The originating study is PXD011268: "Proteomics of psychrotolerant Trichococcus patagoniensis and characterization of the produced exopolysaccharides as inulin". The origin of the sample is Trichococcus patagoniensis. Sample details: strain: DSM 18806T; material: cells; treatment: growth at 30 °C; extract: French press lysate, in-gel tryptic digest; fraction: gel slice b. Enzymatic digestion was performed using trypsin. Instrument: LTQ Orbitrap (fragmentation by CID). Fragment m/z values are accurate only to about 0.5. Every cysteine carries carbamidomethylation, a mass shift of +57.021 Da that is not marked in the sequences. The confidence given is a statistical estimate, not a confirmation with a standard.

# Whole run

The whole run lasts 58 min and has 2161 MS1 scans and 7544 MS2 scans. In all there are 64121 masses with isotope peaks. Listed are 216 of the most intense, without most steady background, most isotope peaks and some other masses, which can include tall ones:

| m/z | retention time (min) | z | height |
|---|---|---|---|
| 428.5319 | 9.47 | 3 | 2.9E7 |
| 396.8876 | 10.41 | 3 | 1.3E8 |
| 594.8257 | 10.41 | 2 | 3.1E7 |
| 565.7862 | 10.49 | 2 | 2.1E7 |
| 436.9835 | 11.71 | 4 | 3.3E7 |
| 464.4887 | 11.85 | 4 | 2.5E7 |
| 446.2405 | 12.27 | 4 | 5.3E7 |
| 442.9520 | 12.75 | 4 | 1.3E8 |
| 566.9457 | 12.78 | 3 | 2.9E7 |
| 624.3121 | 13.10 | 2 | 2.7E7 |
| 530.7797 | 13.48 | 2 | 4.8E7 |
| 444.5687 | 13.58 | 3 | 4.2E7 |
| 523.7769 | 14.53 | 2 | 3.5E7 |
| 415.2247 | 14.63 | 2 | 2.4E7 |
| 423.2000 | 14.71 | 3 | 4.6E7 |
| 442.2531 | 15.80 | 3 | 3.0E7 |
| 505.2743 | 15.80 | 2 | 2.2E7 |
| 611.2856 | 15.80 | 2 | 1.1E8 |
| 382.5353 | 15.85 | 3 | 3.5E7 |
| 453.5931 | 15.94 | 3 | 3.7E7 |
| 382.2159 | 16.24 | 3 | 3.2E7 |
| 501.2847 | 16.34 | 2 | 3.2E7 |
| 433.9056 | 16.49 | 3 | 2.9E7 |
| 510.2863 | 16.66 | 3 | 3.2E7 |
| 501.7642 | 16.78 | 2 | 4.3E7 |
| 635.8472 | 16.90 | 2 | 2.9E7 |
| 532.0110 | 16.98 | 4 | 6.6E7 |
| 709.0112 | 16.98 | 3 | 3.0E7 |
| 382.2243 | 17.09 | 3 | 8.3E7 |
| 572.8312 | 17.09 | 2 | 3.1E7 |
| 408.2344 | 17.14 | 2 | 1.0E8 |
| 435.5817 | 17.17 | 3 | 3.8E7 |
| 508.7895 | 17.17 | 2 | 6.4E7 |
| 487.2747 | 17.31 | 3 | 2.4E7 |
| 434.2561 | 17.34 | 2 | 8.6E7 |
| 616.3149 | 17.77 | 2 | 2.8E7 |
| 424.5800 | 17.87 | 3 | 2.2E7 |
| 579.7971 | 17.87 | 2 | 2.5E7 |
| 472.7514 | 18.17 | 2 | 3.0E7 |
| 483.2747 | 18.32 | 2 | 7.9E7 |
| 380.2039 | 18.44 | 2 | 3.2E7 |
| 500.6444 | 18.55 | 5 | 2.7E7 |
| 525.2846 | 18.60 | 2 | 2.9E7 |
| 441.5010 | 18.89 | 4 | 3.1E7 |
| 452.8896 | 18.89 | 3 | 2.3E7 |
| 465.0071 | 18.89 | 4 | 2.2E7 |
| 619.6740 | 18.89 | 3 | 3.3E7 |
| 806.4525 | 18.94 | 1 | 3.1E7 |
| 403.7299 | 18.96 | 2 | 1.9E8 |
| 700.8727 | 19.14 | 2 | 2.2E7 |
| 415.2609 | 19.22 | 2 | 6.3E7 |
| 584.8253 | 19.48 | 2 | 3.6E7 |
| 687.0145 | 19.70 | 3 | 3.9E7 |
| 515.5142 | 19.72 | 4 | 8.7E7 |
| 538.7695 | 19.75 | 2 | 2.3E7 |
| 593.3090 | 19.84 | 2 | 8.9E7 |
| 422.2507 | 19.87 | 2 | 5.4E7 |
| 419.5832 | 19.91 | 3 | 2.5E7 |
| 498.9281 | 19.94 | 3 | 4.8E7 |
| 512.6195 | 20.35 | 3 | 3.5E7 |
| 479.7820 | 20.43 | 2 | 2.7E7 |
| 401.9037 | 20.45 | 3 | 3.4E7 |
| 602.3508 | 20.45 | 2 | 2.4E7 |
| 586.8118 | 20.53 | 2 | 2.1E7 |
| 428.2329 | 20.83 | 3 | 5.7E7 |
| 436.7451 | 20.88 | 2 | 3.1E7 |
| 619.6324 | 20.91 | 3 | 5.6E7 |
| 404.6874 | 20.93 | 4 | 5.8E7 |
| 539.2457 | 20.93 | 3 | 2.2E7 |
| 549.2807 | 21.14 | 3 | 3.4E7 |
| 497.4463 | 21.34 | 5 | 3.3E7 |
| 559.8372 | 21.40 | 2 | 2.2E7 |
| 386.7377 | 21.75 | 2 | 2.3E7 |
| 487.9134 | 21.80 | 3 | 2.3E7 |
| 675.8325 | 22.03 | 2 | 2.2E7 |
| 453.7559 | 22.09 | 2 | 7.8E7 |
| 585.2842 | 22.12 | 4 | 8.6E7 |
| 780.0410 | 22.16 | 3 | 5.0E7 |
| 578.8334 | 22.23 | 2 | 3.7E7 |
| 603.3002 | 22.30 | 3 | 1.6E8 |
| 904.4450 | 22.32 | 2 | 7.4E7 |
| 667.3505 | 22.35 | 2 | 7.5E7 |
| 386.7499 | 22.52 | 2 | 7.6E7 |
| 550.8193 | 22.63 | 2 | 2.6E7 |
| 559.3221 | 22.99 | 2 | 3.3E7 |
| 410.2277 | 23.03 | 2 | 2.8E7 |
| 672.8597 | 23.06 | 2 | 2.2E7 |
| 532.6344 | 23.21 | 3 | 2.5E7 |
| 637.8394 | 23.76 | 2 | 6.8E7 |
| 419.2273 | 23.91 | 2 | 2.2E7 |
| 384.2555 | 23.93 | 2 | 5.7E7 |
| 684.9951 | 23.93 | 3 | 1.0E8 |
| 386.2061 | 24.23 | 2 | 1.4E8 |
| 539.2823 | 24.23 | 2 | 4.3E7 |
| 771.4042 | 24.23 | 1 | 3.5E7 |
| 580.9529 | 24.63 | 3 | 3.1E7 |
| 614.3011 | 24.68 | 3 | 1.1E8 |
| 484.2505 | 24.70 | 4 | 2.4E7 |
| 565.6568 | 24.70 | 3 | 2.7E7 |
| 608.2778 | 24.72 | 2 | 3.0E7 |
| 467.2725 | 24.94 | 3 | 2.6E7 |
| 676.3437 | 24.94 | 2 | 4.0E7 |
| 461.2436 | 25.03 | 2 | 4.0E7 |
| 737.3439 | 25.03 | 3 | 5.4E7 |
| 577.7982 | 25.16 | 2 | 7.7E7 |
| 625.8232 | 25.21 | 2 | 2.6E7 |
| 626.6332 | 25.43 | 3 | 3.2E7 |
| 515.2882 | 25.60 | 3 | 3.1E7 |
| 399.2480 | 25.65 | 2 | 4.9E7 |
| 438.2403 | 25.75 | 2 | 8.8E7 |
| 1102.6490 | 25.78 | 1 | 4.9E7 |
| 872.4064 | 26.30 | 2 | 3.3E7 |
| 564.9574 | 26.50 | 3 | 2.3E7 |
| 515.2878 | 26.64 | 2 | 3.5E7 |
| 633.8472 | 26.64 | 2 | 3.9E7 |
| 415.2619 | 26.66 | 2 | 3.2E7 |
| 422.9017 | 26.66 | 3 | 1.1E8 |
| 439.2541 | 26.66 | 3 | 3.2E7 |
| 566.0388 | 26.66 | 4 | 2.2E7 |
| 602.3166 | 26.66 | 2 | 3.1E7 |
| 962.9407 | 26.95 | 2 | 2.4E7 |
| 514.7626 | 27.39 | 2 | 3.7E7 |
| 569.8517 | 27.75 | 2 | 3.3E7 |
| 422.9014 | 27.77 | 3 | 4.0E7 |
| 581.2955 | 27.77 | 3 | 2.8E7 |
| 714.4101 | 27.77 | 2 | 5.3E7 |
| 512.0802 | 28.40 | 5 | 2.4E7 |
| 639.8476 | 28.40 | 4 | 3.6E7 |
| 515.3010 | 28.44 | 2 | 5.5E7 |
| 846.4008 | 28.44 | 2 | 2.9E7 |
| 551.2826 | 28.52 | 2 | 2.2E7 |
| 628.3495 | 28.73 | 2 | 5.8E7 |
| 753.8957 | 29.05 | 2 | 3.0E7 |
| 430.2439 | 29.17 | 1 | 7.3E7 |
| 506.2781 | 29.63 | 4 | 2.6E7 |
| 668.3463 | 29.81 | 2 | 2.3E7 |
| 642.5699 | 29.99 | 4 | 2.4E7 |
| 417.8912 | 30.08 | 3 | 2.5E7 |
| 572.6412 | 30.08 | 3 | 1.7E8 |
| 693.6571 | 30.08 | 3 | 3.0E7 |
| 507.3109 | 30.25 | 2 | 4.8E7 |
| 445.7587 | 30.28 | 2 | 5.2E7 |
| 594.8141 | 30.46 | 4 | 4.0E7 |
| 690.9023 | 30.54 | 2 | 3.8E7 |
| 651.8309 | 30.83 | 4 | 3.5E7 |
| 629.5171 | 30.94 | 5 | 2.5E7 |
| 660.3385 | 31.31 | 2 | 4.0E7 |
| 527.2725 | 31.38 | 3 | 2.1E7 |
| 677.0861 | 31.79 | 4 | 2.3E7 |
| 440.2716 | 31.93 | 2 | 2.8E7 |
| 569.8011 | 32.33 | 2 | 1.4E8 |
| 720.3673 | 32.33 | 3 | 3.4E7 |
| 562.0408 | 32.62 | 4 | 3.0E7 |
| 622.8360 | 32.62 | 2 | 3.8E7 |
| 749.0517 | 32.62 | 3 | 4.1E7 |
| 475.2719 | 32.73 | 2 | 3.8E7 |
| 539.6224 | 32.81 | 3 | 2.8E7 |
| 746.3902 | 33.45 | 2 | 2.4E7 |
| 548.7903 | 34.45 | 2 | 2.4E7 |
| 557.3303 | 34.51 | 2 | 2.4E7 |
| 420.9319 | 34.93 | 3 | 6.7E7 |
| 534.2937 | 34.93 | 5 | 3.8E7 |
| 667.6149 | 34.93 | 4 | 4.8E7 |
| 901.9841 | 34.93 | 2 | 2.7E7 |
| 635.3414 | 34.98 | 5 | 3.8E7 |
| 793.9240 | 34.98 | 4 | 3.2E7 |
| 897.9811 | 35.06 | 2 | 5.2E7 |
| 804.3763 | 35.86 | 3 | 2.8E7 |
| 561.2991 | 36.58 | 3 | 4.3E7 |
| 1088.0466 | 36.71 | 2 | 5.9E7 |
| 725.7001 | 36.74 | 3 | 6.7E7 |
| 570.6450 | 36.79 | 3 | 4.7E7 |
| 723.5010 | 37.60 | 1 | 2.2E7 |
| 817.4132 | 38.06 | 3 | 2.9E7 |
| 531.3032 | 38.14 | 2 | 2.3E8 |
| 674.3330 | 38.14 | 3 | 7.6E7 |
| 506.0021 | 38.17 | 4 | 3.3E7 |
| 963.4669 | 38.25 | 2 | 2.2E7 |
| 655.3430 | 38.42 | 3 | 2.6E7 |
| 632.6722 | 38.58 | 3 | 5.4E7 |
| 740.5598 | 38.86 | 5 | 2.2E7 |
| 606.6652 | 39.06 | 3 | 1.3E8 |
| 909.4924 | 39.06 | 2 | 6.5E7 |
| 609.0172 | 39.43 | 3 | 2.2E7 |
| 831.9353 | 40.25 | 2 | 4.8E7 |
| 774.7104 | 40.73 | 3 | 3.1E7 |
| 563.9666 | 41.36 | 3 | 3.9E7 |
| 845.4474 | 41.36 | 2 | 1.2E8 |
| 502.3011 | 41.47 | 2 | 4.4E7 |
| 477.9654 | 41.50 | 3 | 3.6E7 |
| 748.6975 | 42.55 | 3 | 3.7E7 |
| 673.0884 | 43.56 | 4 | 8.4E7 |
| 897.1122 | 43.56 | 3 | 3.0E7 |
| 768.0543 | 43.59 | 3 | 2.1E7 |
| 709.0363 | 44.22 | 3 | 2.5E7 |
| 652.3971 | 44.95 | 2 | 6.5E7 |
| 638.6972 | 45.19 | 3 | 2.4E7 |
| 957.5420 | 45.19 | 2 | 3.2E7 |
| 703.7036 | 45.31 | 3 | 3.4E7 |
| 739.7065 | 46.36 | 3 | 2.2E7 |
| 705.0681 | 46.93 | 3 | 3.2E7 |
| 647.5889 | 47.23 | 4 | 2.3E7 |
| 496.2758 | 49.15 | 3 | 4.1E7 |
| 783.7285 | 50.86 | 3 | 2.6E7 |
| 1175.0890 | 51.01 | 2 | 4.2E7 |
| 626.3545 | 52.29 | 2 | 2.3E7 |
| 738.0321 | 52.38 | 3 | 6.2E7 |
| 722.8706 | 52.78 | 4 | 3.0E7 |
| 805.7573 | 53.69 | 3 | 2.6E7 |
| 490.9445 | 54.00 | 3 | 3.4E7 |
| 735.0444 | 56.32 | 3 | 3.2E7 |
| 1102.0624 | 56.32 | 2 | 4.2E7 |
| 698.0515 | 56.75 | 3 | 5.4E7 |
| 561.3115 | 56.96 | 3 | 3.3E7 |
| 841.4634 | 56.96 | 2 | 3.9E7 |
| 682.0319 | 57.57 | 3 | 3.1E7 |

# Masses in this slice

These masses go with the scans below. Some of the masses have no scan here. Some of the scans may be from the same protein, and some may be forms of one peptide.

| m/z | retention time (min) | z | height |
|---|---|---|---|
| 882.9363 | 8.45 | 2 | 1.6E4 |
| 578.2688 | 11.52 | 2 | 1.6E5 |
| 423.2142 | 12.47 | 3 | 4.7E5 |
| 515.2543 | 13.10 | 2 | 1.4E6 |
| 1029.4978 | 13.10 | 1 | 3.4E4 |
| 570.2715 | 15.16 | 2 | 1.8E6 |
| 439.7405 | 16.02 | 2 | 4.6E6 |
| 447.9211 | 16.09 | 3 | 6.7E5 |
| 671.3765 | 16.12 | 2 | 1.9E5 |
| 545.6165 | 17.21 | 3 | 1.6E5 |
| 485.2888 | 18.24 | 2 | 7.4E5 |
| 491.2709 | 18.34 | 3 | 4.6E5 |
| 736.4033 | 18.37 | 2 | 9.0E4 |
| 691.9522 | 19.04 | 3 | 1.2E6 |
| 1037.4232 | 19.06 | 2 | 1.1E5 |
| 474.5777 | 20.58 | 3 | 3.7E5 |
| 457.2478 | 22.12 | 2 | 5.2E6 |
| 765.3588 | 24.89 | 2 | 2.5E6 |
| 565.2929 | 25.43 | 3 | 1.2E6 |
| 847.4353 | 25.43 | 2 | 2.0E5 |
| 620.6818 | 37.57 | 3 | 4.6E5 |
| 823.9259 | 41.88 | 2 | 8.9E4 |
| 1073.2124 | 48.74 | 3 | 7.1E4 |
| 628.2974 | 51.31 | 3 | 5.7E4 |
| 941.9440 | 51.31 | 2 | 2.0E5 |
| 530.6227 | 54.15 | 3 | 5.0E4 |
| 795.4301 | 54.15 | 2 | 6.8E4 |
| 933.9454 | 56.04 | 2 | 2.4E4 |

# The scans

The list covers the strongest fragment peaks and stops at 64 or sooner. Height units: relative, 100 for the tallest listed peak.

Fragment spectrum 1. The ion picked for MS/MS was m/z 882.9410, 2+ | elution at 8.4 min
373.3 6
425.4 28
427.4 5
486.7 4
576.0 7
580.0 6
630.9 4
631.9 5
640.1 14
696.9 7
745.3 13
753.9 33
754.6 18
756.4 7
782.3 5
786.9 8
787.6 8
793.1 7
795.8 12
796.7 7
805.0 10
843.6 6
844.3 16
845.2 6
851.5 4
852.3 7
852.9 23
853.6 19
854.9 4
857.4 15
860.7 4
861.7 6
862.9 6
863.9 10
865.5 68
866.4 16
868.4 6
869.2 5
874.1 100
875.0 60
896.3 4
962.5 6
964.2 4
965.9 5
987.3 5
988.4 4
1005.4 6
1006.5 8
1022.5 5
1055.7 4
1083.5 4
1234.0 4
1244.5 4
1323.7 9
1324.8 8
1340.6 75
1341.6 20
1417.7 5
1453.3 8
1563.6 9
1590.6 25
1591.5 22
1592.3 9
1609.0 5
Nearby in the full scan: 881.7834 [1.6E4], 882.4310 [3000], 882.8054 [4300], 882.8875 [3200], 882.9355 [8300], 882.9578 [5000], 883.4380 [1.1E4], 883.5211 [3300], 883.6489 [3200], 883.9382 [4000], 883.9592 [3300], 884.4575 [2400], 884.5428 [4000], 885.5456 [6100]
Peak annotations:
| m/z | ion |
|---|---|
| 425.4 | y3 +LHR |
| 1022.5 | y8 |
| 576.0 | y9^2 +K |
| 640.1 | y10^2 +Q |
| 696.9 | y11^2 +N |
| 753.9 | y12^2 +N |
| 1340.6 | b11 |
| 1590.6 | b13 +LH |
| 795.8 | b13^2 |
| 1005.4 | y8-NH3 |
| 1323.7 | b11-NH3 |
| 874.1 | parent-H2O^2 |
| 1324.8 | b11-NH3 13C |
| 1341.6 | b11 13C |
| 1591.5 | b13 13C |
Likeliest peptide: (ac)-SENNQKPTRQDLHR
How sure: 0.99

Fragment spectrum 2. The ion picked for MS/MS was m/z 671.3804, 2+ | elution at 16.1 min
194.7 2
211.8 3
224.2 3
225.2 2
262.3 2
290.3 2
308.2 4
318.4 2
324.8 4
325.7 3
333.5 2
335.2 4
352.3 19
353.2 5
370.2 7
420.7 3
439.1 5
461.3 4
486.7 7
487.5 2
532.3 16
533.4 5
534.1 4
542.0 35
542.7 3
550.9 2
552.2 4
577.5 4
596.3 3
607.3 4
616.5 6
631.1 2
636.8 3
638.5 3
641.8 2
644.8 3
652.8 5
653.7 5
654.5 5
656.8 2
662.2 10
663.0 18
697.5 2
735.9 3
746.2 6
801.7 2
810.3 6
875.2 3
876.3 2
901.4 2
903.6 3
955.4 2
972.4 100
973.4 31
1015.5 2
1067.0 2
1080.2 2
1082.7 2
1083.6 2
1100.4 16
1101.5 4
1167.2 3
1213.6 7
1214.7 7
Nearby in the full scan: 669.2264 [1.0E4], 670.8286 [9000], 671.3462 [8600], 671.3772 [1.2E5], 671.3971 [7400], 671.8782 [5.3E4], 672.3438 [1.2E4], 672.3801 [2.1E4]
Peak annotations:
| m/z | ion |
|---|---|
| 461.3 | y4 |
| 532.3 | y5 +A |
| 746.2 | y7 +TI |
| 972.4 | y9 +PE |
| 1100.4 | y10 +Q |
| 550.9 | y10^2 |
| 1213.6 | y11 +I |
| 607.3 | y11^2 |
| 370.2 | b3 +KIQ |
| 596.3 | b5 +PE |
| 697.5 | b6 +T |
| 810.3 | b7 +I |
| 955.4 | y9-NH3 |
| 542.0 | y10-H2O^2 |
| 224.2 | b2-H2O |
| 352.3 | b3-H2O |
| 439.1 | a4 |
| 662.2 | parent-H2O^2 |
| 533.4 | y5 13C |
| 973.4 | y9 13C |
| 1101.5 | y10 13C |
Likeliest peptide: KIQPETIAQASR
How sure: 0.99

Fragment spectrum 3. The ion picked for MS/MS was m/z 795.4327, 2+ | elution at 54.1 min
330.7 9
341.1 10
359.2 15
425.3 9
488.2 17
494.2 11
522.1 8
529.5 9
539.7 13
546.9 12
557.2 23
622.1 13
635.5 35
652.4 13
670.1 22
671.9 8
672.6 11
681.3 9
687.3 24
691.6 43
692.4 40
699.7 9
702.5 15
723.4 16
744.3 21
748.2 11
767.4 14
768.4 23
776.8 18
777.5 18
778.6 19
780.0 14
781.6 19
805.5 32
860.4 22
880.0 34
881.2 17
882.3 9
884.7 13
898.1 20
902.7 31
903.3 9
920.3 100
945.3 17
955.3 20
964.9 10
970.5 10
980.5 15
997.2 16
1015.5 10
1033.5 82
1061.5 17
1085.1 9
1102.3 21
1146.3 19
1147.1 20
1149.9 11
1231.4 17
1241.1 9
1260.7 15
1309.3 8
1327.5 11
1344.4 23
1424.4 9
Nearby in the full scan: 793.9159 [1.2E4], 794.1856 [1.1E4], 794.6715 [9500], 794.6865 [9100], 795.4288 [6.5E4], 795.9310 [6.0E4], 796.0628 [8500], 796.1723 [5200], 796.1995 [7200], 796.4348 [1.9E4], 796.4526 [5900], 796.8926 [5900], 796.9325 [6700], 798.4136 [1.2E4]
Peak annotations:
| m/z | ion |
|---|---|
| 359.2 | y3 +LAR |
| 488.2 | y4 +E |
| 635.5 | y5 +F |
| 692.4 | y6 +G |
| 805.5 | y7 +L |
| 920.3 | y8 +D |
| 1033.5 | y9 +L |
| 1260.7 | y11 +NL |
| 557.2 | b5 |
| 670.1 | b6 +L |
| 955.3 | b9 +DLG |
| 1102.3 | b10 +F |
| 1231.4 | b11 +E |
| 1344.4 | b12 +L |
| 341.1 | y3-H2O |
| 903.3 | y8-NH3 |
| 1327.5 | b12-NH3 |
Likeliest peptide: LSENLLDLGFELAR
How sure: 0.99

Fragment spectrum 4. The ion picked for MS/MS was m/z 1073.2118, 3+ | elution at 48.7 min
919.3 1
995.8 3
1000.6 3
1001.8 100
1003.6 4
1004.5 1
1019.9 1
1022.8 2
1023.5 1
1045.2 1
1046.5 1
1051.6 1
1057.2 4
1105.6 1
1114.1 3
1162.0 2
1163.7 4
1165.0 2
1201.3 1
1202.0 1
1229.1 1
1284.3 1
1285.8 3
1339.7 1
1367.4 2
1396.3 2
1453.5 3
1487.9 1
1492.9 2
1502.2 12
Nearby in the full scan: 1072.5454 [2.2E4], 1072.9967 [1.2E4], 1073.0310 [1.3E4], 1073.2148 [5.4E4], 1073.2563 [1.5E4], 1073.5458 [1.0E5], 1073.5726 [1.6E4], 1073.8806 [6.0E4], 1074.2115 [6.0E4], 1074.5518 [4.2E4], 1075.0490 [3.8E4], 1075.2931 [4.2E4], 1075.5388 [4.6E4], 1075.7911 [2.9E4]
Peak annotations:
| m/z | ion |
|---|---|
| 1000.6 | y18^2 |
| 1114.1 | y20^2 +LN |
| 1163.7 | y21^2 +V |
| 1502.2 | y27^2 |
| 1001.8 | y27^3 |
Likeliest peptide: TLPDGYNMVLNEEANNVSQGEKQLLTIAR
How sure: 0.90

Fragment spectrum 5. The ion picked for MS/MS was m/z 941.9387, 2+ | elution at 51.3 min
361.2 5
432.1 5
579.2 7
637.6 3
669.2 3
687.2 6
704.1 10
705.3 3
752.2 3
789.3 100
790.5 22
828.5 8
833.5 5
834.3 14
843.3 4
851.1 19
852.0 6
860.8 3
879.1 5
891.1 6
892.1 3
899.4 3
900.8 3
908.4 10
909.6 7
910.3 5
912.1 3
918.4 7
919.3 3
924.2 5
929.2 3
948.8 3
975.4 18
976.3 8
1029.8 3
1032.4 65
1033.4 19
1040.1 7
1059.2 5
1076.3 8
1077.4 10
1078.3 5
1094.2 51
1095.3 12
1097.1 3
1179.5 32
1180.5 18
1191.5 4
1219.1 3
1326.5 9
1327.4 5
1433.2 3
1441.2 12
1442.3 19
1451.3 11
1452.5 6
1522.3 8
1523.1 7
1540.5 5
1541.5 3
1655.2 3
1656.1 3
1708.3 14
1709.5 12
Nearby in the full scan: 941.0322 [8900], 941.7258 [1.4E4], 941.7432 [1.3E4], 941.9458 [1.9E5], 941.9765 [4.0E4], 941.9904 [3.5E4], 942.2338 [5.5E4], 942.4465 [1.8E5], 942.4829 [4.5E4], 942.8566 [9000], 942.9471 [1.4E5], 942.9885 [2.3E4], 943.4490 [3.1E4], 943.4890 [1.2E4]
Peak annotations:
| m/z | ion |
|---|---|
| 361.2 | y2 +WR |
| 432.1 | y3 +A |
| 579.2 | y4 +M(ox) |
| 789.3 | y6 +PL |
| 918.4 | y7 +E |
| 975.4 | y8 +G |
| 1032.4 | y9 +G |
| 1179.5 | y10 +F |
| 1326.5 | y11 +F |
| 1441.2 | y12 +D |
| 1540.5 | y13 +V |
| 704.1 | b6 |
| 851.1 | b7 +F |
| 908.4 | b8 +G |
| 1094.2 | b10 +GE |
| 1191.5 | b11 +P |
| 1451.3 | b13 +LM(ox) |
| 1522.3 | b14 +A |
| 1708.3 | b15 +W |
| 687.2 | b6-NH3 |
| 834.3 | b7-NH3 |
| 891.1 | b8-NH3 |
| 1076.3 | b10-H2O |
| 1077.4 | b10-NH3 |
| 852.0 | b7 13C |
| 892.1 | b8-NH3 13C |
| 919.3 | y7 13C |
| 976.3 | y8 13C |
| 1033.4 | y9 13C |
| 1078.3 | b10-NH3 13C |
| 1095.3 | b10 13C |
| 1180.5 | y10 13C |
| 1327.4 | y11 13C |
| 1452.5 | b13 13C |
| 1523.1 | b14 13C |
| 1541.5 | y13 13C |
Likeliest peptide: NLDVDFFGGEPLM(ox)AWR
How sure: 0.90

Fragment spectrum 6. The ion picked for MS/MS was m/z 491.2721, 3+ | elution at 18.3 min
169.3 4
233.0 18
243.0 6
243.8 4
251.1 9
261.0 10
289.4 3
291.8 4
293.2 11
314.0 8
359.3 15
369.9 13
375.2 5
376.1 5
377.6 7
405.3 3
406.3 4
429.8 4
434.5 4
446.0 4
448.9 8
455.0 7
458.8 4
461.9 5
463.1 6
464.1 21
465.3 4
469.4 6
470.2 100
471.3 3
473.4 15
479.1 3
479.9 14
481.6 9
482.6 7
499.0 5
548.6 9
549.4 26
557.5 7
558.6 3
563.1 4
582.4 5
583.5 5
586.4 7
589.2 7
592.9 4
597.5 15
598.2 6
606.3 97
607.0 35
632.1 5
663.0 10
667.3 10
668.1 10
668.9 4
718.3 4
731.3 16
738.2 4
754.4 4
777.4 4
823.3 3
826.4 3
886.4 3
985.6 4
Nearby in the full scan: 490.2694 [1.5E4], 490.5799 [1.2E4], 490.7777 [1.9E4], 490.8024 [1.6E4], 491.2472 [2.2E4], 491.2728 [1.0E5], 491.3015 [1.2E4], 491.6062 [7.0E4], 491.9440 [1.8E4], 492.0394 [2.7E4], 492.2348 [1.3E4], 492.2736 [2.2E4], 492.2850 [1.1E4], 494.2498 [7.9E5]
Peak annotations:
| m/z | ion |
|---|---|
| 359.3 | y3 +ALR |
| 586.4 | y5 +VQ |
| 754.4 | y7 +PA |
| 406.3 | y8^2 +G |
| 470.2 | y9^2 +K |
| 499.0 | y10^2 +G |
| 549.4 | y11^2 +T |
| 606.3 | y12^2 +N |
| 663.0 | y13^2 +L |
| 261.0 | b2 +M(ox)L |
| 375.2 | b3 +N |
| 718.3 | b7 |
| 886.4 | b9 +PA |
| 985.6 | b10 +V |
| 557.5 | b11^2 +Q |
| 592.9 | b12^2 +A |
| 597.5 | y12-H2O^2 |
| 548.6 | b11-H2O^2 |
| 233.0 | a2 |
Likeliest peptide: M(ox)LNTGKGPAVQALR
How sure: 0.99

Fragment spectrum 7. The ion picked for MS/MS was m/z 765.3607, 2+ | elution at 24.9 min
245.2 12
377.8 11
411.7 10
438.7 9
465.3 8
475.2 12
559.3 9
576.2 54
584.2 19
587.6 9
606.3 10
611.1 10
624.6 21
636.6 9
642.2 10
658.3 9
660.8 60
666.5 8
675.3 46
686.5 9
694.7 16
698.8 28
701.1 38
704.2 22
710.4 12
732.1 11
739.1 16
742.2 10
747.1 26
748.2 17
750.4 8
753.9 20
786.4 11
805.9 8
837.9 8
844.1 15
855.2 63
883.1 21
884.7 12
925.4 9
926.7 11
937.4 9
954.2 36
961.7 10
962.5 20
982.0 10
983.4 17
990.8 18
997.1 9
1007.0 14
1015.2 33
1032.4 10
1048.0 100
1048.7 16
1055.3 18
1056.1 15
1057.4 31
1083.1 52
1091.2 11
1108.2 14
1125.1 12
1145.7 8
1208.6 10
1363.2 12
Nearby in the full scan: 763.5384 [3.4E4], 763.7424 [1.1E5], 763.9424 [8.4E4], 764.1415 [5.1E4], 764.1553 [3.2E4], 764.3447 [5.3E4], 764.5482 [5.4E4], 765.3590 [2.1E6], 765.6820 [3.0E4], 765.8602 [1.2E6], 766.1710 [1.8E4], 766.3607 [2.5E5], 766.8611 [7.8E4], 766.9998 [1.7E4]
Peak annotations: none made
Likeliest peptide: unidentified

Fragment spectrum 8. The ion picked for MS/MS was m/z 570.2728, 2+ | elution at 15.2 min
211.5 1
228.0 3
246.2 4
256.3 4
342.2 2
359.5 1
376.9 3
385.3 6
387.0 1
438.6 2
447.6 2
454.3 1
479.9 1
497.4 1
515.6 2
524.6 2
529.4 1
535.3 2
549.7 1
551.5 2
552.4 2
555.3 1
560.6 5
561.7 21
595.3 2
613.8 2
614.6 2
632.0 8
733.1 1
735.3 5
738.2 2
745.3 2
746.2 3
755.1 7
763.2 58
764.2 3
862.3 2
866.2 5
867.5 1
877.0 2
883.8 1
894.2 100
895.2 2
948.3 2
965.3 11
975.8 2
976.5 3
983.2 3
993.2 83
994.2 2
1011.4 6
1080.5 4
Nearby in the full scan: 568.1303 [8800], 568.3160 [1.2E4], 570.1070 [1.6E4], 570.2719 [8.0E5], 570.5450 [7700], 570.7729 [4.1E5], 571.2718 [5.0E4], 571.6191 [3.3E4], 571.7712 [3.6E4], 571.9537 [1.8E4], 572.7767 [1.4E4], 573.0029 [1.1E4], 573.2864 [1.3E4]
Peak annotations:
| m/z | ion |
|---|---|
| 246.2 | y2 +VK |
| 376.9 | y3 +M |
| 595.3 | y5 +SM |
| 755.1 | y6 +C |
| 983.2 | y8 +VE |
| 632.0 | b5 |
| 763.2 | b6 +M |
| 894.2 | b7 +M |
| 993.2 | b8 +V |
| 745.3 | b6-H2O |
| 746.2 | b6-NH3 |
| 976.5 | b8-NH3 |
| 965.3 | y8-H2O or a8 |
| 764.2 | b6 13C |
| 895.2 | b7 13C |
| 994.2 | b8 13C |
Likeliest peptide: RVECSMMVK
How sure: 0.99

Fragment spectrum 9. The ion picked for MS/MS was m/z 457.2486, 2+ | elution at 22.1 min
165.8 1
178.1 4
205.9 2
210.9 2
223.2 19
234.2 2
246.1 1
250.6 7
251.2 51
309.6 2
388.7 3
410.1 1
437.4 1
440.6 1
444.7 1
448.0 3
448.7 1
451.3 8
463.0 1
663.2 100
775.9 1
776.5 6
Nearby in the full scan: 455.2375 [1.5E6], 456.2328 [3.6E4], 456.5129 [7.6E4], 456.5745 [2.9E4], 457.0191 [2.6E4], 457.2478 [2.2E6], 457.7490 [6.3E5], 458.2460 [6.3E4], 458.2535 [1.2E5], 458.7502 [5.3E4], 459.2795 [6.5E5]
Peak annotations:
| m/z | ion |
|---|---|
| 451.3 | y3 +LYR |
| 663.2 | y5 +PD |
| 776.5 | y6 +L |
| 388.7 | y6^2 |
| 251.2 | b2 +HL |
| 223.2 | a2 |
Likeliest peptide: HLPDLYR
How sure: 0.95

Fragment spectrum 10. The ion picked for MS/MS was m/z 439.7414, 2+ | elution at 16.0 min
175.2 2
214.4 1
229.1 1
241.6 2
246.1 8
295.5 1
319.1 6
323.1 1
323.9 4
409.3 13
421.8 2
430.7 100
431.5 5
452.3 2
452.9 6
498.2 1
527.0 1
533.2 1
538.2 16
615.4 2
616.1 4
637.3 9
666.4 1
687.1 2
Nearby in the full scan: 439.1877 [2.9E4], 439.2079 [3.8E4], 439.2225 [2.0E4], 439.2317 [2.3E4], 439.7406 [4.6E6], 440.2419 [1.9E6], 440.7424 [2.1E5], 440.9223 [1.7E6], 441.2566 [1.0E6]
Peak annotations:
| m/z | ion |
|---|---|
| 175.2 | y1 +R |
| 246.1 | y2 +A |
| 409.3 | y3 +Y |
| 538.2 | y4 +E |
| 637.3 | y5 +V |
| 319.1 | y5^2 |
| 615.4 | b5-H2O |
| 430.7 | parent-H2O^2 |
Likeliest peptide: QIVEYAR
How sure: 0.99

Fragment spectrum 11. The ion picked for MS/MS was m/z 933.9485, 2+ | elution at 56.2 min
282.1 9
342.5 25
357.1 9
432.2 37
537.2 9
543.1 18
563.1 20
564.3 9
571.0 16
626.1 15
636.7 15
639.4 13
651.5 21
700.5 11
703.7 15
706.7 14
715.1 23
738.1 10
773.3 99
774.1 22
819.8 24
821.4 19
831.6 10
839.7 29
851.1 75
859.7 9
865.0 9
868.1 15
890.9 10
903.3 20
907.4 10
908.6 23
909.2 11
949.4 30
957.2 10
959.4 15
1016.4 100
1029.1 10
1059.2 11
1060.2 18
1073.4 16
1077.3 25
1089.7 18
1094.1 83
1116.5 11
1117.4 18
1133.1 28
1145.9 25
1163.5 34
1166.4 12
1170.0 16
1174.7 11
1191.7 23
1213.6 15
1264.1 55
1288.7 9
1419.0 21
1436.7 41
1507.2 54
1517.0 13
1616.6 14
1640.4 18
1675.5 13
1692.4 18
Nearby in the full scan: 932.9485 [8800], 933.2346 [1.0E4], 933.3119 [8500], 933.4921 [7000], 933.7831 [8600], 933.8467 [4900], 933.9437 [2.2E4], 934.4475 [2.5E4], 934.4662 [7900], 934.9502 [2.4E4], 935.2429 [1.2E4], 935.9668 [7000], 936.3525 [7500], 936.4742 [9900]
Compared with scan 5, the neutral mass is about 15.98 Da lighter. Recurring here: scan 5's b7 and y3. Moved by the same mass: scan 5's y4 to 563.1, y6 to 773.3, y8 to 959.4, y9 to 1016.4, y10 to 1163.5.
Peak annotations:
| m/z | ion |
|---|---|
| 432.2 | y3 +AWR |
| 563.1 | y4 +M |
| 773.3 | y6 +PL |
| 959.4 | y8 +GE |
| 1016.4 | y9 +G |
| 1163.5 | y10 +F |
| 851.1 | b7 |
| 1077.3 | b10-NH3 |
| 564.3 | y4 13C |
Likeliest peptide: NLDVDFFGGEPLMAWR
How sure: 0.99

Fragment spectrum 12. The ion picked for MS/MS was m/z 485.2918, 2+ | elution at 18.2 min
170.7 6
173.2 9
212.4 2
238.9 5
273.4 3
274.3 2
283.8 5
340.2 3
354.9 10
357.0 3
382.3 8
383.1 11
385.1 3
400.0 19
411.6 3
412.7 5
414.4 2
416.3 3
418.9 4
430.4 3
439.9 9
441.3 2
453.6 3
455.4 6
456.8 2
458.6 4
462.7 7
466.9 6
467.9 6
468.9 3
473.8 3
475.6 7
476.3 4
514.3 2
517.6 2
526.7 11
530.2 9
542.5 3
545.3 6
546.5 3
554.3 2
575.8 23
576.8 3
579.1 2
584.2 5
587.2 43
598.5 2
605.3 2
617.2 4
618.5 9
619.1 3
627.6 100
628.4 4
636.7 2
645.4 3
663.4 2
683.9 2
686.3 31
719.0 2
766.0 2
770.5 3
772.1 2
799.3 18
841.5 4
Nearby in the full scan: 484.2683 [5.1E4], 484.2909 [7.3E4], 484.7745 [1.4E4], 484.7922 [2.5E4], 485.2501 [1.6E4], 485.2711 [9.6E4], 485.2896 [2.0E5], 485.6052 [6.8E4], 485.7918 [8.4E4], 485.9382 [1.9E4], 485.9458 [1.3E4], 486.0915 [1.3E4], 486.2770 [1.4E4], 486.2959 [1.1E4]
Peak annotations:
| m/z | ion |
|---|---|
| 530.2 | y6 |
| 587.2 | y7 +G |
| 686.3 | y8 +V |
| 799.3 | y9 +L |
| 400.0 | y9^2 |
| 383.1 | b4 |
Likeliest peptide: VALVGPTGAGK
How sure: 0.95

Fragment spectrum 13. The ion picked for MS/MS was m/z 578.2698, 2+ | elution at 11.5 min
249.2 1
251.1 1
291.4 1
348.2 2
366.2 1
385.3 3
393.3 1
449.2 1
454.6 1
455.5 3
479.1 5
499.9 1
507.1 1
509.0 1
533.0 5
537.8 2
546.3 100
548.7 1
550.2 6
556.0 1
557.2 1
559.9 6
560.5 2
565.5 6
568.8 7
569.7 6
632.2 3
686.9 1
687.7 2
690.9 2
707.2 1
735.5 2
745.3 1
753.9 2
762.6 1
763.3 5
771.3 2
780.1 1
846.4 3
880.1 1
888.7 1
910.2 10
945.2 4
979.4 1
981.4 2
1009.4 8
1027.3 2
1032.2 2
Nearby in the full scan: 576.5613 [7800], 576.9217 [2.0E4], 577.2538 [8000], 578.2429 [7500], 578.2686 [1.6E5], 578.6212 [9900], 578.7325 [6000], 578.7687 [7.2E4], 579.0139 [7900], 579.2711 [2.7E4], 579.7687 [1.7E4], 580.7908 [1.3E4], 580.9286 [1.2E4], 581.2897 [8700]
Against scan 8, the neutral mass is about 15.99 Da heavier. The peaks in common include that scan's b5 and b6. Shifted by that mass: that scan's b7 to 910.2, b8 to 1009.4.
Peak annotations:
| m/z | ion |
|---|---|
| 385.3 | b3 +RVE |
| 632.2 | b5 +CS |
| 763.3 | b6 +M |
| 910.2 | b7 +M(ox) |
| 1009.4 | b8 +V |
Likeliest peptide: RVECSMM(ox)VK
How sure: 0.98

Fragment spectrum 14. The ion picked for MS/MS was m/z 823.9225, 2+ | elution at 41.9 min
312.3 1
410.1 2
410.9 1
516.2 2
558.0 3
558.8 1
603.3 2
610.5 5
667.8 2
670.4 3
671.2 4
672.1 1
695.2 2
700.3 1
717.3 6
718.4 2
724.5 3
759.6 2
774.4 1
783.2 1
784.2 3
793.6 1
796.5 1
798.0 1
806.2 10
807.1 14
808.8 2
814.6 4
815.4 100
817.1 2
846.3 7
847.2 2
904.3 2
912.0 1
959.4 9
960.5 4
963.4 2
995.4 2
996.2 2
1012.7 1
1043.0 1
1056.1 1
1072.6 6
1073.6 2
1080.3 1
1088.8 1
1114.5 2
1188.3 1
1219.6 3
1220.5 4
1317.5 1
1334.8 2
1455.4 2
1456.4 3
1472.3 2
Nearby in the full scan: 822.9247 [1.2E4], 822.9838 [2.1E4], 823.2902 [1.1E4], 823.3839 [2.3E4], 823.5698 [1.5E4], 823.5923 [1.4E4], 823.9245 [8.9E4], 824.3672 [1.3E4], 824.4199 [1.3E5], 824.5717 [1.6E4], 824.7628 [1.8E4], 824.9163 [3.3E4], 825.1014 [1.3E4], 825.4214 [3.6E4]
Peak annotations:
| m/z | ion |
|---|---|
| 516.2 | y4 |
| 603.3 | y5 +S |
| 717.3 | y6 +N |
| 846.3 | y7 +E |
| 959.4 | y8 +L |
| 1072.6 | y9 +L |
| 1219.6 | y10 +F |
| 610.5 | y10^2 |
| 667.8 | y11^2 +D |
| 724.5 | y12^2 +I |
| 670.4 | b6-H2O |
| 671.2 | b6-NH3 |
| 1114.5 | b10-NH3 |
| 672.1 | b6-NH3 13C |
| 718.4 | y6 13C |
| 847.2 | y7 13C |
| 960.5 | y8 13C |
| 1073.6 | y9 13C |
Likeliest peptide: QAIDFLLENSGFHR
How sure: 0.99

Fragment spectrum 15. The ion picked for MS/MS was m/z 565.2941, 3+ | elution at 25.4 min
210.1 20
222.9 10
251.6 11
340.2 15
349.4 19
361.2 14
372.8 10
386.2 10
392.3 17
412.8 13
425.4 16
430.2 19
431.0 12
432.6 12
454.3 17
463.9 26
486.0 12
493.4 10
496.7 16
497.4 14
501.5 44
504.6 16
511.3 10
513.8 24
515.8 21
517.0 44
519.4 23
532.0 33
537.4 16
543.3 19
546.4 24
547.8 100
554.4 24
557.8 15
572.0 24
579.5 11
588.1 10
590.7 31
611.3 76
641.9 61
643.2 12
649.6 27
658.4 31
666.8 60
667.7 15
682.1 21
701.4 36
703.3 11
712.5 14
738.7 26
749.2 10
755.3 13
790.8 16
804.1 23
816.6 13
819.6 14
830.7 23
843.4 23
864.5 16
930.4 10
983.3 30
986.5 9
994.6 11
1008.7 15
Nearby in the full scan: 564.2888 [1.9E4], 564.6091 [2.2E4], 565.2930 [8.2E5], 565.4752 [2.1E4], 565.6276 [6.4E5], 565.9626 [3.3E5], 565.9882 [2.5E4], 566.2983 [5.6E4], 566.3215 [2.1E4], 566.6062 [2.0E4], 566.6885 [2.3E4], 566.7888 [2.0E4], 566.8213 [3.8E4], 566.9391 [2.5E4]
Peak annotations:
| m/z | ion |
|---|---|
| 701.4 | y7 |
| 749.2 | b7 |
| 864.5 | b8 +D |
| 432.6 | b8^2 |
| 497.4 | b9^2 +E |
| 611.3 | b11^2 +EV |
| 703.3 | b13^2 +IA |
| 738.7 | b14^2 +A |
Likeliest peptide: YGKLDATDEEVIAAAK
How sure: 0.99

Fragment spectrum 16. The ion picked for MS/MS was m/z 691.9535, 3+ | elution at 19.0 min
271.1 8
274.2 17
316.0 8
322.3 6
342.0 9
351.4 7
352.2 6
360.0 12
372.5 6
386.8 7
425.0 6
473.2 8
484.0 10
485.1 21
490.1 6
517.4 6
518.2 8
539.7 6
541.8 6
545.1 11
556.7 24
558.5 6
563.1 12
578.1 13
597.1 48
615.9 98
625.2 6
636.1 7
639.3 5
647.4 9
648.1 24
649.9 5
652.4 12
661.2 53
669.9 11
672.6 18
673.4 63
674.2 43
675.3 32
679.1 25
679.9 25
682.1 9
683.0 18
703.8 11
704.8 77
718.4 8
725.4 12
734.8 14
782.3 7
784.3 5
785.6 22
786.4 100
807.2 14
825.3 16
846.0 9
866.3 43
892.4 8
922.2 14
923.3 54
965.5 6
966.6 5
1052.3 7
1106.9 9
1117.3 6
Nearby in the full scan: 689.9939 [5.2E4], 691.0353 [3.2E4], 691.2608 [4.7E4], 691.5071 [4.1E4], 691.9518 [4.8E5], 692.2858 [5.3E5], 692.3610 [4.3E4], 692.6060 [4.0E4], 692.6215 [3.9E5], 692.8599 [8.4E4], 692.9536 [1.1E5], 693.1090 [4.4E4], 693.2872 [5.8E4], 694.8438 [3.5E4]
Peak annotations:
| m/z | ion |
|---|---|
| 679.1 | y5 |
| 807.2 | y6 +Q |
| 597.1 | y9^2 +PEC |
| 661.2 | y10^2 +K |
| 704.8 | y11^2 +S |
| 786.4 | y12^2 +Y |
| 866.3 | y13^2 +C |
| 578.1 | y13^3 |
| 923.3 | y14^2 +N |
| 615.9 | y14^3 |
| 539.7 | y8-H2O^2 |
| 652.4 | y10-H2O^2 |
| 485.1 | b4-H2O |
| 648.1 | b5-H2O |
| 625.2 | b10-H2O^2 |
| 725.4 | a6 |
Likeliest peptide: EVNCYSKPECQDCWAK
How sure: 0.99

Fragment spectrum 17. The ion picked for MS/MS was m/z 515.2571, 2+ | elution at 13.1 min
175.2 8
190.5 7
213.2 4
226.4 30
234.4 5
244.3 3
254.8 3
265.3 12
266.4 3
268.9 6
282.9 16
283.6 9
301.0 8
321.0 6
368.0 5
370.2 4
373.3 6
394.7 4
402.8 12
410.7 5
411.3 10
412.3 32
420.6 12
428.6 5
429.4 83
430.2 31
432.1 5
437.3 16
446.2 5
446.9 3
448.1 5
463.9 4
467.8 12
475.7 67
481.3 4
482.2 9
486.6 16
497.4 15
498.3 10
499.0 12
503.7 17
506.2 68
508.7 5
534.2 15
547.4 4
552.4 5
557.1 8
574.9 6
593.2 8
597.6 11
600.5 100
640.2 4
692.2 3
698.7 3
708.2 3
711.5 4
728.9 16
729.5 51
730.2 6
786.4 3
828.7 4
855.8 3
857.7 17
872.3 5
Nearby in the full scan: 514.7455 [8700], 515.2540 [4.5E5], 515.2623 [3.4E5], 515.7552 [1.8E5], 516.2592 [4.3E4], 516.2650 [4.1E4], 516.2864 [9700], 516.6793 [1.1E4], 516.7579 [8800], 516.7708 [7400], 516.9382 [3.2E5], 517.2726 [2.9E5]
Peak annotations:
| m/z | ion |
|---|---|
| 175.2 | y1 +R |
| 437.3 | y3 +YV |
| 600.5 | y4 +Y |
| 729.5 | y5 +E |
| 857.7 | y6 +K |
| 429.4 | y6^2 |
| 593.2 | b5 |
| 711.5 | y5-H2O |
| 412.3 | b4-H2O |
| 506.2 | parent-H2O^2 |
Likeliest peptide: GDKEYYVR
How sure: 0.99

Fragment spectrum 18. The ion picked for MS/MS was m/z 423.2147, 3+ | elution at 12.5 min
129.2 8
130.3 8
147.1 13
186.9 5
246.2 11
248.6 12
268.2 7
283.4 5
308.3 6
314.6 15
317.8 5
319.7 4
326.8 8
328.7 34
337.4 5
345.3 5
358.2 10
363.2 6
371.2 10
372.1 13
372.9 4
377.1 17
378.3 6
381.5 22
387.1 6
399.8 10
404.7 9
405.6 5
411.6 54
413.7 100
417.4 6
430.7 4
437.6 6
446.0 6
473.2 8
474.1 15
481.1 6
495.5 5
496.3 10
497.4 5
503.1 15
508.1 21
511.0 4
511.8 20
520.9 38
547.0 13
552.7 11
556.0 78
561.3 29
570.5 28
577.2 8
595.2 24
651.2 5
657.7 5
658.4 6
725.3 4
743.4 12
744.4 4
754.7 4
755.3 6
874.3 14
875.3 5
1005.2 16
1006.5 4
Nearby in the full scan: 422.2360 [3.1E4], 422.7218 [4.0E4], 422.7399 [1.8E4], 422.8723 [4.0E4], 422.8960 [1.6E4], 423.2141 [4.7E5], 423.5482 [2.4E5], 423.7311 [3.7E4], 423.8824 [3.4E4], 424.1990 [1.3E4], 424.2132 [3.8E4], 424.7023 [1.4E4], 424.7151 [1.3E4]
Relative to scan 8, the neutral mass is about 128.09 Da heavier. Recurring here: scan 8's y2, y3, y5 and y6.
Peak annotations:
| m/z | ion |
|---|---|
| 147.1 | y1 +K |
| 246.2 | y2 +V |
| 377.1 | y3 +M |
| 508.1 | y4 +M |
| 595.2 | y5 +S |
| 755.3 | y6 +C |
| 570.5 | y9^2 +RVE |
| 337.4 | b5^2 |
| 511.8 | b8^2 +SMM |
| 577.2 | y5-H2O |
| 268.2 | b2-NH3 |
| 496.3 | b4-NH3 |
| 372.1 | b6-NH3^2 or b6-H2O^2 |
| 503.1 | b8-NH3^2 or b8-H2O^2 |
| 552.7 | b9-NH3^2 or b9-H2O^2 |
| 561.3 | b9^2 or y9-H2O^2 |
Likeliest peptide: KRVECSMMVK
How sure: 0.99

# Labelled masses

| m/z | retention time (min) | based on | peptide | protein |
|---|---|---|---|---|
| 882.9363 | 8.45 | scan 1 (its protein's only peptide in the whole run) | (ac)-SENNQKPTRQDLHR | Uncharacterized protein DUF1510 (A0A2T5IMY9) (rests on one peptide) |
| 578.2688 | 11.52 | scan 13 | RVECSMM(ox)VK | Radical SAM core domain-containing protein (A0A2T5I8U1) |
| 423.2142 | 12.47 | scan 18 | KRVECSMMVK | Radical SAM core domain-containing protein (A0A2T5I8U1) |
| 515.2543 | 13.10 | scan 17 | GDKEYYVR | Radical SAM core domain-containing protein (A0A2T5I8U1) |
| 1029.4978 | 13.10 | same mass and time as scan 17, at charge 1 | GDKEYYVR | Radical SAM core domain-containing protein (A0A2T5I8U1) |
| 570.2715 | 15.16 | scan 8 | RVECSMMVK | Radical SAM core domain-containing protein (A0A2T5I8U1) |
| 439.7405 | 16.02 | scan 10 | QIVEYAR | Radical SAM core domain-containing protein (A0A2T5I8U1) |
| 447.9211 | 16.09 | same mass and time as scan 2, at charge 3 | KIQPETIAQASR | mnmG |
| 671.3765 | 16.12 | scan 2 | KIQPETIAQASR | mnmG |
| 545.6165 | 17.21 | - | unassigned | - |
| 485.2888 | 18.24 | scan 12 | VALVGPTGAGK | ATP-binding cassette subfamily B protein (A0A2T5IPM7) |
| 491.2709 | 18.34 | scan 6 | M(ox)LNTGKGPAVQALR | mnmG |
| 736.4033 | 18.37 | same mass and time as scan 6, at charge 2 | M(ox)LNTGKGPAVQALR | mnmG |
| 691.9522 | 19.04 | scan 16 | EVNCYSKPECQDCWAK | Radical SAM core domain-containing protein (A0A2T5I8U1) |
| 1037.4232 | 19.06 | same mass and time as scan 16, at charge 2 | EVNCYSKPECQDCWAK | Radical SAM core domain-containing protein (A0A2T5I8U1) |
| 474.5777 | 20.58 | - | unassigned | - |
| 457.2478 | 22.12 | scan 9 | HLPDLYR | Radical SAM core domain-containing protein (A0A2T5I8U1) |
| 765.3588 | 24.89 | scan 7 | unassigned | - |
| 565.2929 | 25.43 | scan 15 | YGKLDATDEEVIAAAK | ATP-binding cassette subfamily B protein (A0A2T5IPM7) |
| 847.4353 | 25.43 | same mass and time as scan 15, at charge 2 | YGKLDATDEEVIAAAK | ATP-binding cassette subfamily B protein (A0A2T5IPM7) |
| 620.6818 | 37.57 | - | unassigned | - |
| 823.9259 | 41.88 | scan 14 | QAIDFLLENSGFHR | Radical SAM core domain-containing protein (A0A2T5I8U1) |
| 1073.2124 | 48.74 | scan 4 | TLPDGYNMVLNEEANNVSQGEKQLLTIAR | ATP-binding cassette subfamily B protein (A0A2T5IPM7) |
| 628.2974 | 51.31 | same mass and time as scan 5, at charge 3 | NLDVDFFGGEPLM(ox)AWR | Radical SAM core domain-containing protein (A0A2T5I8U1) |
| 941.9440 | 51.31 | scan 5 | NLDVDFFGGEPLM(ox)AWR | Radical SAM core domain-containing protein (A0A2T5I8U1) |
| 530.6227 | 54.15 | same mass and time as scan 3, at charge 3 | LSENLLDLGFELAR | mnmG |
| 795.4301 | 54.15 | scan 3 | LSENLLDLGFELAR | mnmG |
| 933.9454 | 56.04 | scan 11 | NLDVDFFGGEPLMAWR | Radical SAM core domain-containing protein (A0A2T5I8U1) |

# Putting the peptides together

- Scans 2, 3 and 6: 3 peptides of tRNA uridine 5-carboxymethylaminomethyl modification enzyme MnmG (mnmG, A0A2T5IIG2). These scans cover residues 85-98, 185-198 and 594-605 of its 631 residues.
- Scans 4, 12 and 15: 3 peptides of ATP-binding cassette subfamily B protein (C8U37_103171, A0A2T5IPM7). These scans cover residues 409-419, 476-491 and 501-529 of its 620 residues.
- Scans 5, 8, 9, 10, 11, 13, 14, 16, 17 and 18: 8 peptides of Radical SAM core domain-containing protein (C8U37_1309, A0A2T5I8U1). These scans cover residues 146-175, 179-185, 260-267, 311-317, 405-420 and 451-460 of its 476 residues.